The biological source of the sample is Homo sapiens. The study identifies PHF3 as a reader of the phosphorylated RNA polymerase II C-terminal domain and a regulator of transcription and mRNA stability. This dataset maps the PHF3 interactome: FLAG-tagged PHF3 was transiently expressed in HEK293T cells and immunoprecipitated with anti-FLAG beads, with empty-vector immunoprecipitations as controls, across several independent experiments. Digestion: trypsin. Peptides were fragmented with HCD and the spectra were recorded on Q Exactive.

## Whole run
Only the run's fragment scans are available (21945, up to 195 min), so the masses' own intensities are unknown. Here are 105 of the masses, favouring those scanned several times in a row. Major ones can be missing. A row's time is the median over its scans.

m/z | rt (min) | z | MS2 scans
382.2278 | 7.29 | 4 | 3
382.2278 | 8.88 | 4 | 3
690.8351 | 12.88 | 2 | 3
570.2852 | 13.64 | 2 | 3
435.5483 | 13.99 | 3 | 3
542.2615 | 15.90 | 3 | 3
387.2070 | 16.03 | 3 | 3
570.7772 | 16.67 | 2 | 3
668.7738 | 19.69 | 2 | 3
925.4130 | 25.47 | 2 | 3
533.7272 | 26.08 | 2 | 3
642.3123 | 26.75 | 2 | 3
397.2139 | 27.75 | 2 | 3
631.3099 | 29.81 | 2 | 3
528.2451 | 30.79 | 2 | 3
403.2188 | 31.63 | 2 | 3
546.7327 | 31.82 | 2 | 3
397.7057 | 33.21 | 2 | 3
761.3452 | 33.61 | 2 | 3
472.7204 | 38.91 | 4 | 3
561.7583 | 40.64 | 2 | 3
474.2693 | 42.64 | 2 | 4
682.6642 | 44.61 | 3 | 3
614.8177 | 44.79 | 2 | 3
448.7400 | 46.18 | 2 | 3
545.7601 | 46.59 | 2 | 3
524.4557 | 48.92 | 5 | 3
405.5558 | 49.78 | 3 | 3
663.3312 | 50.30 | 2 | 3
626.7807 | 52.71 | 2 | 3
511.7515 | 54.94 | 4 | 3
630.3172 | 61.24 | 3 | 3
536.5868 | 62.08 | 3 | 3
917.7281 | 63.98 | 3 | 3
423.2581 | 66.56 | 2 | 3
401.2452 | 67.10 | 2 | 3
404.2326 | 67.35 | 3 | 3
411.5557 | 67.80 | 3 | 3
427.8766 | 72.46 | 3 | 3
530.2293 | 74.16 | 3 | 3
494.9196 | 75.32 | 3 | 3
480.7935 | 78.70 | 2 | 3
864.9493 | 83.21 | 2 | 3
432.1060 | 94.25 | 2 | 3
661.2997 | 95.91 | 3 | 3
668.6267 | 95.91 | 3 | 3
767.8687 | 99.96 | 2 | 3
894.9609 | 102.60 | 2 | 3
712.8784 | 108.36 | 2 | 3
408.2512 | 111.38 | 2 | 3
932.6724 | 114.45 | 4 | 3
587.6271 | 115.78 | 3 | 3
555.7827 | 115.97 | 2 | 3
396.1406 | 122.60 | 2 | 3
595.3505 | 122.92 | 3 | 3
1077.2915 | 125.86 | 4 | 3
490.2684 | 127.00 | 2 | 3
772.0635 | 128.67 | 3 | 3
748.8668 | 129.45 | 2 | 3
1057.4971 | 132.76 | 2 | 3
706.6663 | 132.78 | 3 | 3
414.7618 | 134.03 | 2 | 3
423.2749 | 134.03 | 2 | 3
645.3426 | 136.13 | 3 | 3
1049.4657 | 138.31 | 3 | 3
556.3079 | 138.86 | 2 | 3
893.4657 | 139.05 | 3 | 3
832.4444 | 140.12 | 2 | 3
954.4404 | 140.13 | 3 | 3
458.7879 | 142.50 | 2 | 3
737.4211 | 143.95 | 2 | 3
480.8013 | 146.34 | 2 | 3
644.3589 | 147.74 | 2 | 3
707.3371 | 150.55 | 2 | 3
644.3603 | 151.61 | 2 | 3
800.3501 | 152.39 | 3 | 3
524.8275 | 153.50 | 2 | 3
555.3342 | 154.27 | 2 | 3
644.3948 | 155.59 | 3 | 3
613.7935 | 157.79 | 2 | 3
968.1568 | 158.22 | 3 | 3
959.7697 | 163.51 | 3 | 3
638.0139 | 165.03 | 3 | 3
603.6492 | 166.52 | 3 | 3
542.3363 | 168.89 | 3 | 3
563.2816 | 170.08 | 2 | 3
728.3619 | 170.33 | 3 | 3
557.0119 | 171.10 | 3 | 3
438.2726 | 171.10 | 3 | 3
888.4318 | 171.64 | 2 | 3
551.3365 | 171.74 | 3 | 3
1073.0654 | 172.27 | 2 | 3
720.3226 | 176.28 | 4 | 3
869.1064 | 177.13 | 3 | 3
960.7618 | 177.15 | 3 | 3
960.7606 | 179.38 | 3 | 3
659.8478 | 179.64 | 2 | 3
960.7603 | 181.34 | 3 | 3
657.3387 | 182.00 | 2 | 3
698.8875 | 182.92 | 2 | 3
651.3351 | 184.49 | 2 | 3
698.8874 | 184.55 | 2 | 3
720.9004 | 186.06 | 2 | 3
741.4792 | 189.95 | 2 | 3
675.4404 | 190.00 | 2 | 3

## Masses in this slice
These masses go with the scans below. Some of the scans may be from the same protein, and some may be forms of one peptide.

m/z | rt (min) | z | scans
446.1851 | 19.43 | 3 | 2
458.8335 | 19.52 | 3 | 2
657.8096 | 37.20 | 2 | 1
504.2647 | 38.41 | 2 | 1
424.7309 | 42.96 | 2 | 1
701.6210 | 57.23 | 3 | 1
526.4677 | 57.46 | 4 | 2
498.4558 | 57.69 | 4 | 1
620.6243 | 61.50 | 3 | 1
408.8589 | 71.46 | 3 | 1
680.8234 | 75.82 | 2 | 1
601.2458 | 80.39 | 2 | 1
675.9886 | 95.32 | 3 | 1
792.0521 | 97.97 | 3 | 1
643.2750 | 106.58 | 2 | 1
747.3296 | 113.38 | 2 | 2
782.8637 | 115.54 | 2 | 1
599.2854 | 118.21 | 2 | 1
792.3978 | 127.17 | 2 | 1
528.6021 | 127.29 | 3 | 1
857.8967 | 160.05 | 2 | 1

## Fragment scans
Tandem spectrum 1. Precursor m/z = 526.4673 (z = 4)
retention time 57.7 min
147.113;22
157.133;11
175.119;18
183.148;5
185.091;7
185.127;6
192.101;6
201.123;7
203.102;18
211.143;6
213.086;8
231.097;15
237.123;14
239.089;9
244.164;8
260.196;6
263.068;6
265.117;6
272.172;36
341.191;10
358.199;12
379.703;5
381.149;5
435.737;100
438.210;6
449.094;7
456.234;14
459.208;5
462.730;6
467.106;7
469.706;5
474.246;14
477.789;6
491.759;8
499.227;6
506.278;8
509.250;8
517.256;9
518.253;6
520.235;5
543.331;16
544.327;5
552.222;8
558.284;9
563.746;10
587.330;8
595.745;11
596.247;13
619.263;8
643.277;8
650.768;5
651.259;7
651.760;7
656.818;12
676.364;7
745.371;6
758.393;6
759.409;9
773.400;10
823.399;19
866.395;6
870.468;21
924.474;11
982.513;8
Call: YGDGGSTFQSTTGHC[Methylthio]VHM[Oxidation]R
Certainty: very likely, 90%
Peak labels: 175.119 -> y1; 459.208 -> y3; 558.284 -> y4; 552.222 -> y9²⁺; 595.745 -> y10²⁺; 643.277 -> y5-CH4SO; 563.746 -> y10-CH4SO²⁺; 650.768 -> y11-H2O²⁺; 651.259 -> y11-NH3²⁺; 596.247 -> y10²⁺ 13C; 651.760 -> y11-NH3²⁺ 13C

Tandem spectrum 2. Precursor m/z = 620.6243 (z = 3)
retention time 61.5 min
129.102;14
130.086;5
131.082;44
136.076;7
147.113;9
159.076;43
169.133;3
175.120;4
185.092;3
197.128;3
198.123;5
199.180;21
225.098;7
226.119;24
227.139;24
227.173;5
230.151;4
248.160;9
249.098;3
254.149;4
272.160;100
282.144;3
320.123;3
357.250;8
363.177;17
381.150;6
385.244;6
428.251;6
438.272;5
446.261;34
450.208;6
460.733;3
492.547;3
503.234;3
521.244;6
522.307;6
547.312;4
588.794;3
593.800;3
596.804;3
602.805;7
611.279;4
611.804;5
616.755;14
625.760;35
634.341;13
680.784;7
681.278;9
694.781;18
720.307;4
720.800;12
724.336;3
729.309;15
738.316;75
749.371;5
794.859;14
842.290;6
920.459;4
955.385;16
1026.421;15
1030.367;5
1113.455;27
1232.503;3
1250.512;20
Call: SALIPQHSAGC[Methylthio]DSTPTTK
Certainty: near certain, 99%
Peak labels: 147.113 -> y1; 248.160 -> y2; 446.261 -> y4; 547.312 -> y5; 634.341 -> y6; 749.371 -> y7; 955.385 -> y9; 1026.421 -> y10; 1113.455 -> y11; 1250.512 -> y12; 625.760 -> y12²⁺; 738.316 -> y14²⁺; 794.859 -> y15²⁺; 159.076 -> b2; 272.160 -> b3; 385.244 -> b4; 129.102 -> y1-H2O; 130.086 -> y1-NH3; 230.151 -> y2-H2O; 428.251 -> y4-H2O; 1232.503 -> y12-H2O; 616.755 -> y12-H2O²⁺; 680.784 -> y13-H2O²⁺; 681.278 -> y13-NH3²⁺; 729.309 -> y14-H2O²⁺; 254.149 -> b3-H2O; 131.082 -> a2; 357.250 -> a4; 198.123 -> int PQ-CO; 225.098 -> int HS; 226.119 -> int PQ; 363.177 -> int PQH; 450.208 -> int PQHS; 521.244 -> int PQHSA

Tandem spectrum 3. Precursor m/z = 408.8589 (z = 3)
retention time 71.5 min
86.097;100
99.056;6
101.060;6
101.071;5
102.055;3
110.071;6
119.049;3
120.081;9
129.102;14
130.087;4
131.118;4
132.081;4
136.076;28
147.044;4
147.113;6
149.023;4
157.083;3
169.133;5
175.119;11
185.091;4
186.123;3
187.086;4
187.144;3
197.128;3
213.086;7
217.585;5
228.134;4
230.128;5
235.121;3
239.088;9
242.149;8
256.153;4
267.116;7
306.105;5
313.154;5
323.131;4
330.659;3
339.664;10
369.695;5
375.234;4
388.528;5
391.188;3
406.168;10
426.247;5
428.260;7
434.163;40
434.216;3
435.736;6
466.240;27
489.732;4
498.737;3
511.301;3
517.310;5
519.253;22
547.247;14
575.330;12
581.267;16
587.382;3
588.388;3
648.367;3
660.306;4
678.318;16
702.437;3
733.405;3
Call: RC[Methylthio]QLPDGSFR
Certainty: near certain, 99%
Peak labels: 175.119 -> y1; 466.240 -> y4; 581.267 -> y5; 678.318 -> y6; 339.664 -> y6²⁺; 306.105 -> b2; 434.163 -> b3; 217.585 -> b3²⁺; 547.247 -> b4; 660.306 -> y6-H2O; 330.659 -> y6-H2O²⁺; 406.168 -> a3; 519.253 -> a4; 185.091 -> int PD-CO; 213.086 -> int PD; 242.149 -> int QL; 86.097 -> L/I immonium; 101.071 -> Q immonium; 120.081 -> F immonium

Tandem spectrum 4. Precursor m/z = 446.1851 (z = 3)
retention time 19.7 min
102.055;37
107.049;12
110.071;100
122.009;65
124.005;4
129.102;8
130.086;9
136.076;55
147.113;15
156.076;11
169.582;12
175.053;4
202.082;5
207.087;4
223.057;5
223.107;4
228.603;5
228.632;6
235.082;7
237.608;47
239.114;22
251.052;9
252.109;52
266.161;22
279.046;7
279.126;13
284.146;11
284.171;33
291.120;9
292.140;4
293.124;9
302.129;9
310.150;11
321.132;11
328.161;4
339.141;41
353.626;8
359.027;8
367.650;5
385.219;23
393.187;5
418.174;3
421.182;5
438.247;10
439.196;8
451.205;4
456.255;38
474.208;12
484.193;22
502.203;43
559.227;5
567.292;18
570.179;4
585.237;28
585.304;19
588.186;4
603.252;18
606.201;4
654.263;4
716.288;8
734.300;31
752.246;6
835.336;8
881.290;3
Call: HNSYTC[Methylthio]EATHK
Certainty: near certain, 99%
Peak labels: 147.113 -> y1; 284.171 -> y2; 385.219 -> y3; 456.255 -> y4; 228.632 -> y4²⁺; 585.304 -> y5; 734.300 -> y6; 367.650 -> y6²⁺; 835.336 -> y7; 418.174 -> y7²⁺; 252.109 -> b2; 339.141 -> b3; 502.203 -> b4; 603.252 -> b5; 302.129 -> b5²⁺; 752.246 -> b6; 881.290 -> b7; 129.102 -> y1-H2O; 130.086 -> y1-NH3; 266.161 -> y2-H2O; 438.247 -> y4-H2O; 567.292 -> y5-H2O; 284.146 -> y5-H2O²⁺; 716.288 -> y6-H2O; 235.082 -> b2-NH3; 321.132 -> b3-H2O; 484.193 -> b4-H2O; 585.237 -> b5-H2O; 293.124 -> b5-H2O²⁺; 474.208 -> a4; 202.082 -> int NS; 223.057 -> int TC[Methylthio]-CO; 239.114 -> int TH; 251.052 -> int TC[Methylthio]; 279.046 -> int C[Methylthio]E; 292.140 -> int ATH-H2O; 310.150 -> int ATH; 439.196 -> int EATH; 102.055 -> E immonium; 110.071 -> H immonium; 136.076 -> Y immonium

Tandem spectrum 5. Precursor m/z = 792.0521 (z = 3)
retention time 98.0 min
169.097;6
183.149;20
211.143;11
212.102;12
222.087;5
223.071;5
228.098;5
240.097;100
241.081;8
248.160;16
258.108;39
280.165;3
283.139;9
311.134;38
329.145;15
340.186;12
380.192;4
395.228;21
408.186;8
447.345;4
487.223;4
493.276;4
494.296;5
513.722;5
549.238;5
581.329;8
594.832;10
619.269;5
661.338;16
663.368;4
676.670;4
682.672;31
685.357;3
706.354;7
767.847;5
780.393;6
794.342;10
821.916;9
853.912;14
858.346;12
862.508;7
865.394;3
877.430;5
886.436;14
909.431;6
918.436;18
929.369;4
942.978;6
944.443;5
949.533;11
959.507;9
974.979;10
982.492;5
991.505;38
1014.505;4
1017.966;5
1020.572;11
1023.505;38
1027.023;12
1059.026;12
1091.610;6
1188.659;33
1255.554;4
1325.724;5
Call: EQAPLEM[Oxidation]SM[Oxidation]HPAASAPLSVFTK
Certainty: near certain, 99%
Peak labels: 248.160 -> y2; 395.228 -> y3; 494.296 -> y4; 581.329 -> y5; 862.508 -> y8; 949.533 -> y9; 1020.572 -> y10; 1091.610 -> y11; 1188.659 -> y12; 594.832 -> y12²⁺; 1325.724 -> y13; 663.368 -> y13²⁺; 780.393 -> y15²⁺; 853.912 -> y16²⁺; 918.436 -> y17²⁺; 974.979 -> y18²⁺; 1023.505 -> y19²⁺; 682.672 -> y19³⁺; 1059.026 -> y20²⁺; 706.354 -> y20³⁺; 258.108 -> b2; 329.145 -> b3; 821.916 -> y16-CH4SO²⁺; 886.436 -> y17-CH4SO²⁺; 909.431 -> y17-H2O²⁺; 942.978 -> y18-CH4SO²⁺; 991.505 -> y19-CH4SO²⁺; 1014.505 -> y19-H2O²⁺; 1027.023 -> y20-CH4SO²⁺; 240.097 -> b2-H2O; 241.081 -> b2-NH3; 311.134 -> b3-H2O; 408.186 -> b4-H2O; 169.097 -> int AP; 183.149 -> int PL-CO; 211.143 -> int PL; 340.186 -> int PLE; 487.223 -> int PLEM[Oxidation]

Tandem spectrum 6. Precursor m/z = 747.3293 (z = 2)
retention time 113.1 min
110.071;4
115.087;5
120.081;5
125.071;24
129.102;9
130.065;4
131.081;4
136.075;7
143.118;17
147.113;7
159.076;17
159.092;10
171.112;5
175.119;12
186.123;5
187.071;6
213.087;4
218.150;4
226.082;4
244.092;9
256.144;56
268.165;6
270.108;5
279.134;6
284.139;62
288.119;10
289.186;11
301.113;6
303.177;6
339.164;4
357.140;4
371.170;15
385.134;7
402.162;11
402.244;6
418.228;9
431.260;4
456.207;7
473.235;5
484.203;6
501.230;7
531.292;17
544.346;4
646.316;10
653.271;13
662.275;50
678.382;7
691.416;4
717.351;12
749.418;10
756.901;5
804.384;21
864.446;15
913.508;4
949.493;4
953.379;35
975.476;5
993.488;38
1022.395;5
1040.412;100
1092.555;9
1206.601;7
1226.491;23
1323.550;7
Call: GLPWSC[Methylthio]SADEVQR
Certainty: near certain, 99%
Peak labels: 175.119 -> y1; 303.177 -> y2; 402.244 -> y3; 531.292 -> y4; 646.316 -> y5; 717.351 -> y6; 804.384 -> y7; 953.379 -> y8; 1040.412 -> y9; 1226.491 -> y10; 1323.550 -> y11; 662.275 -> y11²⁺; 171.112 -> b2; 268.165 -> b3; 1022.395 -> y9-H2O; 653.271 -> y11-H2O²⁺; 143.118 -> a2; 131.081 -> int SA-CO; 159.076 -> int SA; 187.071 -> int AD; 256.144 -> int PW-CO; 284.139 -> int PW; 371.170 -> int PWS; 159.092 -> W immonium

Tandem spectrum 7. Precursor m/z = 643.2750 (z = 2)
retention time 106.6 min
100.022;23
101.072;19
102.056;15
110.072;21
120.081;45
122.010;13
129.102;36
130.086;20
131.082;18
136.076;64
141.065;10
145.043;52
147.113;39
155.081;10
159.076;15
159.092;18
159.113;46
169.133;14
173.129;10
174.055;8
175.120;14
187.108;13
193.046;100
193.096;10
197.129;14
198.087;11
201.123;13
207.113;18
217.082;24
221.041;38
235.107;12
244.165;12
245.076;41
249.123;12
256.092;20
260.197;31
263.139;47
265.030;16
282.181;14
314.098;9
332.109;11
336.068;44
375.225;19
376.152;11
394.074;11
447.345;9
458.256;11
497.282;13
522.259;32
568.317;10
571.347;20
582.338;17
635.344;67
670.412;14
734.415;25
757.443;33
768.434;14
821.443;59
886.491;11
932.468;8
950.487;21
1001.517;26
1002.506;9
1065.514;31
Call: AC[Methylthio]DESVLM[Oxidation]DLK
Certainty: near certain, 99%
Peak labels: 147.113 -> y1; 260.197 -> y2; 375.225 -> y3; 522.259 -> y4; 635.344 -> y5; 734.415 -> y6; 821.443 -> y7; 950.487 -> y8; 1065.514 -> y9; 221.041 -> b2; 336.068 -> b3; 129.102 -> y1-H2O; 130.086 -> y1-NH3; 571.347 -> y5-CH4SO; 670.412 -> y6-CH4SO; 757.443 -> y7-CH4SO; 886.491 -> y8-CH4SO; 932.468 -> y8-H2O; 1001.517 -> y9-CH4SO; 193.046 -> a2; 314.098 -> int DES-H2O; 332.109 -> int DES; 376.152 -> int LM[Oxidation]D; 394.074 -> int C[Methylthio]DE; 102.056 -> E immonium

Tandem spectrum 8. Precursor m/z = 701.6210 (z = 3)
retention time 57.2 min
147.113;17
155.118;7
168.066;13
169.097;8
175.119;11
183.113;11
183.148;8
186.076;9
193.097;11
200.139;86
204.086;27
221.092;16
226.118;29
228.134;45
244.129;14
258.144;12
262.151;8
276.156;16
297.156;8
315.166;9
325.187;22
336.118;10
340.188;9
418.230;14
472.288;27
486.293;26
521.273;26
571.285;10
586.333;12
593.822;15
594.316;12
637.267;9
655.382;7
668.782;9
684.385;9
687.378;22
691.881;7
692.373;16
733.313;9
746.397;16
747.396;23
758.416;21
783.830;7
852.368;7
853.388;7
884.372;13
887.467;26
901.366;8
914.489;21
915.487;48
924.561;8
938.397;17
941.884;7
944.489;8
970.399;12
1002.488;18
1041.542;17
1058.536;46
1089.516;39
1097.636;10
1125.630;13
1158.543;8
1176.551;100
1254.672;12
Call: YGDGGSTFQSTTGHC[Methylthio]VHM[Oxidation]R
Certainty: very likely, 90%
Peak labels: 175.119 -> y1; 901.366 -> y7; 733.313 -> y12²⁺; 783.830 -> y13²⁺; 884.372 -> y16²⁺; 941.884 -> y17²⁺; 970.399 -> y18²⁺; 221.092 -> b2; 336.118 -> b3; 852.368 -> y16-CH4SO²⁺; 938.397 -> y18-CH4SO²⁺; 193.097 -> a2
Another precursor seems to contribute: NLSSDEATNPISR, charge 2, m/z 702.34; its peaks: 228.134 -> b2; 262.151 -> y2; 315.166 -> b3; 472.288 -> y4; 586.333 -> y5; 687.378 -> y6; 758.416 -> y7; 1002.488 -> y9; 1089.516 -> y10; 1176.551 -> y11

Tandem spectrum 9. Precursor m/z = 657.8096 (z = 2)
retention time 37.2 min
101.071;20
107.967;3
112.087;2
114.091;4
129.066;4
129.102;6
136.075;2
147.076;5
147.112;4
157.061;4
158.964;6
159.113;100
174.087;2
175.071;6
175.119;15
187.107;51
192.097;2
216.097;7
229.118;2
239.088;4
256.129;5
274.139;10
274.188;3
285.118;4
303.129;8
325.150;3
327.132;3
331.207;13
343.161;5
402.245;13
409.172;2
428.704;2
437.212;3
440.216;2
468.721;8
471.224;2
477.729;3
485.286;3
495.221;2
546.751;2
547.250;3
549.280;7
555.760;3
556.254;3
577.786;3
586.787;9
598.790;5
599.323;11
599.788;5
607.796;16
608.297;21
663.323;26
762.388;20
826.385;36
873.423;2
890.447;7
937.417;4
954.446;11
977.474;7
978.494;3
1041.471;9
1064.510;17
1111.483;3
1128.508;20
Call: SVSSQYNM[Oxidation]AGVR
Certainty: near certain, 99%
Peak labels: 175.119 -> y1; 274.188 -> y2; 331.207 -> y3; 402.245 -> y4; 549.280 -> y5; 663.323 -> y6; 826.385 -> y7; 954.446 -> y8; 477.729 -> y8²⁺; 1041.471 -> y9; 1128.508 -> y10; 187.107 -> b2; 274.139 -> b3; 599.323 -> y6-CH4SO; 762.388 -> y7-CH4SO; 890.447 -> y8-CH4SO; 937.417 -> y8-NH3; 977.474 -> y9-CH4SO; 1064.510 -> y10-CH4SO; 1111.483 -> y10-NH3; 256.129 -> b3-H2O; 343.161 -> b4-H2O; 471.224 -> b5-H2O; 159.113 -> a2; 129.066 -> int AG; 147.076 -> int SS-CO; 157.061 -> int SS-H2O; 175.071 -> int SS; 216.097 -> int SQ; 285.118 -> int SSQ-H2O; 303.129 -> int SSQ; 101.071 -> Q immonium; 112.087 -> R-NH3 immonium; 136.075 -> Y immonium

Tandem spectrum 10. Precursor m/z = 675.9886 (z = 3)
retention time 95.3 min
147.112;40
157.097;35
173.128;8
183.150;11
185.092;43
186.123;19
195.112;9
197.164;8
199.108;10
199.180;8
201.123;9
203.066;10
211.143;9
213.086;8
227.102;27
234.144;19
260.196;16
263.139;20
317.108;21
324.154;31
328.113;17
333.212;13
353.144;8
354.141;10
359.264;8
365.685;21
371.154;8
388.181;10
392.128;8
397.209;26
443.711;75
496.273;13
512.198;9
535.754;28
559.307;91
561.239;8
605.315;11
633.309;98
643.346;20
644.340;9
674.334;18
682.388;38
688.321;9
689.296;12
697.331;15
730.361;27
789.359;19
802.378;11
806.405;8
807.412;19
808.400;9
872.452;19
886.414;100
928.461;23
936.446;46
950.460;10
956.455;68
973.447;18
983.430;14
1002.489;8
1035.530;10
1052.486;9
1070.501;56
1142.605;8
Call: KLEC[Methylthio]LPPEPSPDDPESVK
Certainty: near certain, 99%
Peak labels: 147.112 -> y1; 333.212 -> y3; 559.307 -> y5; 674.334 -> y6; 789.359 -> y7; 886.414 -> y8; 443.711 -> y8²⁺; 973.447 -> y9; 1070.501 -> y10; 535.754 -> y10²⁺; 697.331 -> y13²⁺; 633.309 -> b5; 730.361 -> b6; 365.685 -> b6²⁺; 956.455 -> b8; 1052.486 -> y10-H2O; 688.321 -> y13-H2O²⁺; 605.315 -> a5; 928.461 -> a8; 157.097 -> int PS-CO; 183.150 -> int LP-CO; 185.092 -> int PS; 195.112 -> int PP; 199.108 -> int PE-CO; 211.143 -> int LP; 213.086 -> int PD; 227.102 -> int PE; 324.154 -> int PPE; 328.113 -> int PDD; 392.128 -> int LEC[Methylthio]; 512.198 -> int PSPDD

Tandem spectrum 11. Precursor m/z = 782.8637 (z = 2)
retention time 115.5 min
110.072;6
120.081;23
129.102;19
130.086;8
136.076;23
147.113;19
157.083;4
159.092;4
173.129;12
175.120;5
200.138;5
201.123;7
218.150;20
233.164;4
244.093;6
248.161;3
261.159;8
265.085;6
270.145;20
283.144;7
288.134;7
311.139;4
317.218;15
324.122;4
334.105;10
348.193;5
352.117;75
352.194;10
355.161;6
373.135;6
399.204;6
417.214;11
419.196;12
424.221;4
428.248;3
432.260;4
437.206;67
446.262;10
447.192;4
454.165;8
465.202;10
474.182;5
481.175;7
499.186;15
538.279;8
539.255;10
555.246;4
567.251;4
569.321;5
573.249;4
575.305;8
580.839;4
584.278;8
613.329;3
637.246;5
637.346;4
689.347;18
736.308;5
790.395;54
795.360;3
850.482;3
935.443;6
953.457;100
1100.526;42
Call: LC[Trioxidation]SLFYTNEEVAK
Certainty: very likely, 90%
Peak labels: 147.113 -> y1; 218.150 -> y2; 317.218 -> y3; 446.262 -> y4; 575.305 -> y5; 689.347 -> y6; 790.395 -> y7; 953.457 -> y8; 1100.526 -> y9; 265.085 -> b2; 352.117 -> b3; 465.202 -> b4; 129.102 -> y1-H2O; 130.086 -> y1-NH3; 200.138 -> y2-H2O; 201.123 -> y2-NH3; 428.248 -> y4-H2O; 935.443 -> y8-H2O; 334.105 -> b3-H2O; 447.192 -> b4-H2O; 324.122 -> a3; 437.206 -> a4; 233.164 -> int LF-CO; 244.093 -> int NE; 261.159 -> int LF; 283.144 -> int FY-CO; 311.139 -> int FY; 348.193 -> int SLF; 373.135 -> int NEE; 424.221 -> int LFY; 474.182 -> int TNEE; 499.186 -> int C[Trioxidation]SLF; 120.081 -> F immonium; 136.076 -> Y immonium

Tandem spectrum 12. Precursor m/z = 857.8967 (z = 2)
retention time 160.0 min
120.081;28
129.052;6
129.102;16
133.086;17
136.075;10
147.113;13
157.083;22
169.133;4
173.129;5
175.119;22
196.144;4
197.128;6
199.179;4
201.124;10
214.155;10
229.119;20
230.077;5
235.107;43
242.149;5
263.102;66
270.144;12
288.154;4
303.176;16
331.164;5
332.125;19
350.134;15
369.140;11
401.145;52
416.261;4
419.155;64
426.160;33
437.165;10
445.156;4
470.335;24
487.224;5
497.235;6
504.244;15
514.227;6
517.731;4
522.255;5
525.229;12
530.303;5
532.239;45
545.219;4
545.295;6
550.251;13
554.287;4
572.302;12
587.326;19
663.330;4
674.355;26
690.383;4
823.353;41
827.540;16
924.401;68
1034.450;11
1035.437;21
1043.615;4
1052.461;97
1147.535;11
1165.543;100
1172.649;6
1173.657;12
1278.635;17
Call: DFSSIIQTC[Methylthio]SGNIQR
Certainty: near certain, 99%
Peak labels: 175.119 -> y1; 303.176 -> y2; 416.261 -> y3; 530.303 -> y4; 587.326 -> y5; 674.355 -> y6; 823.353 -> y7; 924.401 -> y8; 1052.461 -> y9; 1165.543 -> y10; 1278.635 -> y11; 263.102 -> b2; 350.134 -> b3; 437.165 -> b4; 550.251 -> b5; 663.330 -> b6; 1034.450 -> y9-H2O; 1035.437 -> y9-NH3; 517.731 -> y9-H2O²⁺; 1147.535 -> y10-H2O; 332.125 -> b3-H2O; 419.155 -> b4-H2O; 532.239 -> b5-H2O; 235.107 -> a2; 522.255 -> a5; 173.129 -> int SI-CO; 201.124 -> int SI; 214.155 -> int IQ-CO; 242.149 -> int IQ; 270.144 -> int SSI-H2O; 288.154 -> int SSI; 120.081 -> F immonium

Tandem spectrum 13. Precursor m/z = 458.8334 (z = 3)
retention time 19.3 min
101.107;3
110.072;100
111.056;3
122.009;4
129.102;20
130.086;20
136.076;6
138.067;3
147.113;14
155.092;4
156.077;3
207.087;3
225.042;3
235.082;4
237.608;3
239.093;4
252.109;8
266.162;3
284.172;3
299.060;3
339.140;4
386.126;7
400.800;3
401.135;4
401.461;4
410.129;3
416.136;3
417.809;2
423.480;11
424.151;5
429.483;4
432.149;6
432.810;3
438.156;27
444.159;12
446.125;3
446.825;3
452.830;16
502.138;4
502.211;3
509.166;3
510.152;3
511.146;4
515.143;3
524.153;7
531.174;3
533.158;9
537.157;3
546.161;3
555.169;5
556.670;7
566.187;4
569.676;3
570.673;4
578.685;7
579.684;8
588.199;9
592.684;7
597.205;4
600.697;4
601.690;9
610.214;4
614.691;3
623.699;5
Relative to scan 4, this peptide measures about 37.94 Da heavier. Recurring here: scan 4's b2, b3, b4, y1 and y2.
Call: HNSYTC[Methylthio]EATHK plus a calcium ion in place of two protons (+37.947 Da), site not determined
Certainty: very likely, 90%
Peak labels: 147.113 -> y1; 284.172 -> y2; 252.109 -> b2; 339.140 -> b3; 502.211 -> b4; 546.161 -> b9²⁺; 614.691 -> b10²⁺; 129.102 -> y1-H2O; 130.086 -> y1-NH3; 266.162 -> y2-H2O; 610.214 -> y10-H2O²⁺; 235.082 -> b2-NH3; 537.157 -> b9-H2O²⁺; 452.830 -> precursor-H2O³⁺; 101.107 -> K immonium; 110.072 -> H immonium; 136.076 -> Y immonium

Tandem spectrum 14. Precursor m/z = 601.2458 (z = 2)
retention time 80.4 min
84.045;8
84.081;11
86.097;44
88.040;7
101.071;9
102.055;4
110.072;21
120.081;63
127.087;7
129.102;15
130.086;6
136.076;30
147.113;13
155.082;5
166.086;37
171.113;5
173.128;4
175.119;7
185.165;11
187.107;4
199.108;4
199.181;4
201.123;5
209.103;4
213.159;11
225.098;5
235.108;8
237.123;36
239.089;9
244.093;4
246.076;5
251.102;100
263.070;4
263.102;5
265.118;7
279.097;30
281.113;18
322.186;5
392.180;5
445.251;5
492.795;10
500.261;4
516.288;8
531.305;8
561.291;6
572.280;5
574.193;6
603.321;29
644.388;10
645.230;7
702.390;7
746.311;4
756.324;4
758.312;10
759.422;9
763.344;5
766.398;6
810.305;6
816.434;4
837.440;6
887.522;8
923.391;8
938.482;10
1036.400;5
Call: DYLAHSSM[Oxidation]DF
Certainty: very likely, 90%
Peak labels: 166.086 -> y1; 281.113 -> y2; 810.305 -> y7; 923.391 -> y8; 279.097 -> b2; 392.180 -> b3; 1036.400 -> b9; 263.102 -> y2-H2O; 746.311 -> y7-CH4SO; 756.324 -> b7-H2O; 88.040 -> a1; 251.102 -> a2; 209.103 -> int AH; 225.098 -> int HS; 263.070 -> int M[Oxidation]D; 322.186 -> int LAH; 86.097 -> L/I immonium; 110.072 -> H immonium; 120.081 -> F immonium; 136.076 -> Y immonium

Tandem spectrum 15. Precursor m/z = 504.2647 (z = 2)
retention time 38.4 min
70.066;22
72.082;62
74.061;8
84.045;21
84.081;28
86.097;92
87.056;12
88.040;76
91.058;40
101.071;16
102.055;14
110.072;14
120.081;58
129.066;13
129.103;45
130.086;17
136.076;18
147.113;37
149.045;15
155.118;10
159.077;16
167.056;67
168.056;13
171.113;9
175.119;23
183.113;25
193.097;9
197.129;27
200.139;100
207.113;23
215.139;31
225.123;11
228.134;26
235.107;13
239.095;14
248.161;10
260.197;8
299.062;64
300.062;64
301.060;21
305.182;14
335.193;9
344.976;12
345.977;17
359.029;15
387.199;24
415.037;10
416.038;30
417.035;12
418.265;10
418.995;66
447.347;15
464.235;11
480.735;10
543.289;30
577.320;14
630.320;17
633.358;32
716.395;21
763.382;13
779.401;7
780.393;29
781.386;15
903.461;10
Call: NLM[Oxidation]SQLGTK
Certainty: near certain, 99%
Peak labels: 147.113 -> y1; 248.161 -> y2; 305.182 -> y3; 418.265 -> y4; 633.358 -> y6; 780.393 -> y7; 228.134 -> b2; 129.103 -> y1-H2O; 130.086 -> y1-NH3; 716.395 -> y7-CH4SO; 87.056 -> a1; 200.139 -> a2; 74.061 -> T immonium; 84.045 -> Q-NH3 immonium; 84.081 -> K-NH3 immonium; 86.097 -> L/I immonium; 101.071 -> Q immonium

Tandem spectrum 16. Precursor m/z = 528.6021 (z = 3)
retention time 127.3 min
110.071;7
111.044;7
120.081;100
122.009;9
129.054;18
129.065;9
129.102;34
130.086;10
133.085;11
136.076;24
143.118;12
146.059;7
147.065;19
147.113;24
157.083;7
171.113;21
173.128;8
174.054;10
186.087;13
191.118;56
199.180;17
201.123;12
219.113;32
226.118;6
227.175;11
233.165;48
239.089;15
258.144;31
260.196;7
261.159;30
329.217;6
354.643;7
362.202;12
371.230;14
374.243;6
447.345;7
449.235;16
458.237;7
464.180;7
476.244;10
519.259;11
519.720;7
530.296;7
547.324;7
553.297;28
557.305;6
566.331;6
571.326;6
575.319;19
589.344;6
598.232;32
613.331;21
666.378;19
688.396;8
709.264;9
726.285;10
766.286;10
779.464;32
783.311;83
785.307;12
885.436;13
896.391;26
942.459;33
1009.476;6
Call: AFVSGLLIGQC[Methylthio]SSQK
Certainty: near certain, 99%
Peak labels: 147.113 -> y1; 362.202 -> y3; 449.235 -> y4; 598.232 -> y5; 726.285 -> y6; 783.311 -> y7; 896.391 -> y8; 1009.476 -> y9; 219.113 -> b2; 575.319 -> b6; 688.396 -> b7; 129.102 -> y1-H2O; 130.086 -> y1-NH3; 258.144 -> y2-NH3; 709.264 -> y6-NH3; 354.643 -> y6-H2O²⁺; 766.286 -> y7-NH3; 557.305 -> b6-H2O; 191.118 -> a2; 547.324 -> a6; 143.118 -> int GL-CO; 171.113 -> int GL; 186.087 -> int GQ; 199.180 -> int LL-CO; 227.175 -> int LL; 371.230 -> int SGLL; 120.081 -> F immonium

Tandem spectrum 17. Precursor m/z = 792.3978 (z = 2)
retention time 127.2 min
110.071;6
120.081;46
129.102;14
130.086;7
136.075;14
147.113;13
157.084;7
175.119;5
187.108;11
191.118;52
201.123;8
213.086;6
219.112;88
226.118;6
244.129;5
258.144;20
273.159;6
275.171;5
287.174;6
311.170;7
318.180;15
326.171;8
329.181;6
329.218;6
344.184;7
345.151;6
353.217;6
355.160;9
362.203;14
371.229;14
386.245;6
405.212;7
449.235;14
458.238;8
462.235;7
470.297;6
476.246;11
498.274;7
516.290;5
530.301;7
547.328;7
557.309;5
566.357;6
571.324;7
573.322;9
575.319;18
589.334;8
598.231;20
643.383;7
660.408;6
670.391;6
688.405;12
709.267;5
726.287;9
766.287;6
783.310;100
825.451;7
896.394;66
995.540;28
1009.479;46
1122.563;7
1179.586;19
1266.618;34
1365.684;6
The same neutral mass as scan 16, in a different charge state and at about the same time. Recurring here: scan 16's y1, y3, y4, y5, y6, y7, y8 and y9.
Call: AFVSGLLIGQC[Methylthio]SSQK
Certainty: near certain, 99%
Peak labels: 147.113 -> y1; 275.171 -> y2; 362.203 -> y3; 449.235 -> y4; 598.231 -> y5; 726.287 -> y6; 783.310 -> y7; 896.394 -> y8; 1009.479 -> y9; 1122.563 -> y10; 1179.586 -> y11; 1266.618 -> y12; 1365.684 -> y13; 219.112 -> b2; 318.180 -> b3; 405.212 -> b4; 462.235 -> b5; 575.319 -> b6; 688.405 -> b7; 129.102 -> y1-H2O; 130.086 -> y1-NH3; 258.144 -> y2-NH3; 709.267 -> y6-NH3; 766.287 -> y7-NH3; 557.309 -> b6-H2O; 670.391 -> b7-H2O; 191.118 -> a2; 660.408 -> a7; 187.108 -> int VS; 226.118 -> int VSG-H2O; 244.129 -> int VSG; 371.229 -> int SGLL; 120.081 -> F immonium

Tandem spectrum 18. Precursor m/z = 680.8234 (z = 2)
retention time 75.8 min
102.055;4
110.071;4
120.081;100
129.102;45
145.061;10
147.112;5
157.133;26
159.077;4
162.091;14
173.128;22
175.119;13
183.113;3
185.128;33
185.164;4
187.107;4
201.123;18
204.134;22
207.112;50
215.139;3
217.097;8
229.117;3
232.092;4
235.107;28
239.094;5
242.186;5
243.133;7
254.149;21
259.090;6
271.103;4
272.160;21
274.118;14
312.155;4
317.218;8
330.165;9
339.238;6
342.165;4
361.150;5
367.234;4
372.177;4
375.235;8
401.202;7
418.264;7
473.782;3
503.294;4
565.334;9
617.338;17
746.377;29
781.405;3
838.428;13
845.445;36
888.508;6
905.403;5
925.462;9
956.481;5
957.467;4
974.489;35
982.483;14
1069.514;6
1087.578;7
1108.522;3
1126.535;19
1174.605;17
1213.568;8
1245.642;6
Call: no peptide assigned

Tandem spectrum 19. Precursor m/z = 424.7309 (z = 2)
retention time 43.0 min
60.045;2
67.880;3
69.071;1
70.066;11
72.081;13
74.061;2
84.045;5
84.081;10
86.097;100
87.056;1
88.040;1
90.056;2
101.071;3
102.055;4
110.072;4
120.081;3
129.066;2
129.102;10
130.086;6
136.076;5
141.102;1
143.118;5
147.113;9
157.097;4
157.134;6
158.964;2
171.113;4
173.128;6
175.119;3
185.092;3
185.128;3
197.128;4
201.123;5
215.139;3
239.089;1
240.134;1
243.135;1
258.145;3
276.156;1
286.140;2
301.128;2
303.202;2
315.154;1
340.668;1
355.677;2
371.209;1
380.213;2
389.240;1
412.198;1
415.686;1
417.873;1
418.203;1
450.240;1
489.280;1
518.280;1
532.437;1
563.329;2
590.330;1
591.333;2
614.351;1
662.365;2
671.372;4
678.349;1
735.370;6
Call: LGDIM[Oxidation]GVK
Certainty: near certain, 99%
Peak labels: 147.113 -> y1; 303.202 -> y3; 450.240 -> y4; 678.349 -> y6; 735.370 -> y7; 171.113 -> b2; 286.140 -> b3; 129.102 -> y1-H2O; 130.086 -> y1-NH3; 614.351 -> y6-CH4SO; 671.372 -> y7-CH4SO; 143.118 -> a2; 258.145 -> a3; 157.097 -> int GV; 72.081 -> V immonium; 84.081 -> K-NH3 immonium; 86.097 -> L/I immonium; 88.040 -> D immonium

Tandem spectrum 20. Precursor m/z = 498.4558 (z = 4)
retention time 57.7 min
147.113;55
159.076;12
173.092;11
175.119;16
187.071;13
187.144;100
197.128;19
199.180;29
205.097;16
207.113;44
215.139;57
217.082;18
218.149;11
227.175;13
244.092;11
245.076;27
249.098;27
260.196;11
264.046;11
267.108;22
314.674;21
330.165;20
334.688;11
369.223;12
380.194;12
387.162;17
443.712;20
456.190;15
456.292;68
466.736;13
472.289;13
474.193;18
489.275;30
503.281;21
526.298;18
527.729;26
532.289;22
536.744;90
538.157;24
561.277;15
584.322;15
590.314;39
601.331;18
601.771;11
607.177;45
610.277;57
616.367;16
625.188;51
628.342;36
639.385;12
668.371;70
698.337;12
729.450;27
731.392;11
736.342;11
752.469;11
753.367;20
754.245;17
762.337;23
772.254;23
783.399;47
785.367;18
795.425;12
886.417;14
Call: C[Trioxidation]RDDSFFGETSHNYHK
Certainty: very likely, 85%
Peak labels: 147.113 -> y1; 561.277 -> y4; 698.337 -> y5; 785.367 -> y6; 886.417 -> y7; 443.712 -> y7²⁺; 536.744 -> y9²⁺; 610.277 -> y10²⁺; 538.157 -> b4; 625.188 -> b5; 772.254 -> b6; 601.771 -> y10-NH3²⁺; 607.177 -> b5-H2O; 754.245 -> b6-H2O; 387.162 -> int RDD; 474.193 -> int RDDS

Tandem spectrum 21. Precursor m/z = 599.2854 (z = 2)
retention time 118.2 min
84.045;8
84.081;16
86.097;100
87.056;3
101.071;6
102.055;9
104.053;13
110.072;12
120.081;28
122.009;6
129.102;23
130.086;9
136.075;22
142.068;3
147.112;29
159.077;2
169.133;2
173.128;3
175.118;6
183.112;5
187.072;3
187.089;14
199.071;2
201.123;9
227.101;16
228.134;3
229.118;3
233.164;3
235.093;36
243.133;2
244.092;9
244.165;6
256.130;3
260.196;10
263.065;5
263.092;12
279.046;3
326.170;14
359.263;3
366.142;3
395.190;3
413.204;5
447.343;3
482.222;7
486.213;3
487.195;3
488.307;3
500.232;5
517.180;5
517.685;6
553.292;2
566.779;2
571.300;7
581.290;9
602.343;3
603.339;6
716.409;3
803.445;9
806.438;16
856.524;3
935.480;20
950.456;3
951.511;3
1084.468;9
Call: LC[Methylthio]EGFNEVLK
Certainty: near certain, 99%
Peak labels: 147.112 -> y1; 260.196 -> y2; 359.263 -> y3; 488.307 -> y4; 602.343 -> y5; 806.438 -> y7; 935.480 -> y8; 1084.468 -> y9; 129.102 -> y1-H2O; 130.086 -> y1-NH3; 235.093 -> a2; 159.077 -> int EG-CO; 187.072 -> int EG; 201.123 -> int EV-CO; 229.118 -> int EV; 244.092 -> int NE; 279.046 -> int C[Methylthio]E; 84.045 -> E-H2O immonium; 84.081 -> K-NH3 immonium; 86.097 -> L/I immonium; 87.056 -> N immonium; 102.055 -> E immonium; 120.081 -> F immonium

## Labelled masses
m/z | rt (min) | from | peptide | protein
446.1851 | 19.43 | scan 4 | HNSYTC[Methylthio]EATHK | -
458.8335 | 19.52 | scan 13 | HNSYTC[Methylthio]EATHK with a calcium ion in place of two protons (+37.947 Da); the site is not settled | -
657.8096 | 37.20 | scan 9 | SVSSQYNM[Oxidation]AGVR | CLNS1A
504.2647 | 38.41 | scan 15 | NLM[Oxidation]SQLGTK | STX12
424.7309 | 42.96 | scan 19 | LGDIM[Oxidation]GVK | DHX38
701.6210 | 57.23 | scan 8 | YGDGGSTFQSTTGHC[Methylthio]VHM[Oxidation]R | HNRNPH1
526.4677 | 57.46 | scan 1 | YGDGGSTFQSTTGHC[Methylthio]VHM[Oxidation]R | HNRNPH1
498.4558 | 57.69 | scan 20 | C[Trioxidation]RDDSFFGETSHNYHK | MATR3
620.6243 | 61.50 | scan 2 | SALIPQHSAGC[Methylthio]DSTPTTK | TAF2
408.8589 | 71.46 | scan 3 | RC[Methylthio]QLPDGSFR | SNRNP200
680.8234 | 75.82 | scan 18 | not assigned | -
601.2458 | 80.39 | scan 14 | DYLAHSSM[Oxidation]DF | DDX41
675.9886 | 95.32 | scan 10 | KLEC[Methylthio]LPPEPSPDDPESVK | FAF2
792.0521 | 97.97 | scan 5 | EQAPLEM[Oxidation]SM[Oxidation]HPAASAPLSVFTK | TAF2
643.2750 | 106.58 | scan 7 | AC[Methylthio]DESVLM[Oxidation]DLK | DDX41
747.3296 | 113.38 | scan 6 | GLPWSC[Methylthio]SADEVQR | HNRNPH1
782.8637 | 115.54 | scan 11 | LC[Trioxidation]SLFYTNEEVAK | MATR3
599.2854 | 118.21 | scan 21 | LC[Methylthio]EGFNEVLK | CHCHD2
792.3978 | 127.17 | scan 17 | AFVSGLLIGQC[Methylthio]SSQK | ODR4
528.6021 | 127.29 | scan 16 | AFVSGLLIGQC[Methylthio]SSQK | ODR4
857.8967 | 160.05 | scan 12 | DFSSIIQTC[Methylthio]SGNIQR | STX12

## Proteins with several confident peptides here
- Scans 1, 6 and 8: 2 peptides of Heterogeneous nuclear ribonucleoprotein H (HNRNPH1, P31943). These scans cover residues 17-29 and 276-294 of its 449 residues.
- Scans 2 and 5: 2 peptides of Transcription initiation factor TFIID subunit 2 (TAF2, Q6P1X5). These scans cover residues 1083-1100 and 1115-1136 of its 1199 residues.
- Scans 7 and 14: 2 peptides of Probable ATP-dependent RNA helicase DDX41 (DDX41, Q9UJV9). These scans cover residues 539-549 and 613-622 of its 622 residues.
- Scans 11 and 20: 2 peptides of Matrin-3 (MATR3, P43243). These scans cover residues 230-245 and 805-817 of its 847 residues.
- Scans 12 and 15: 2 peptides of Syntaxin-12 (STX12, Q86Y82). These scans cover residues 21-35 and 45-53 of its 276 residues.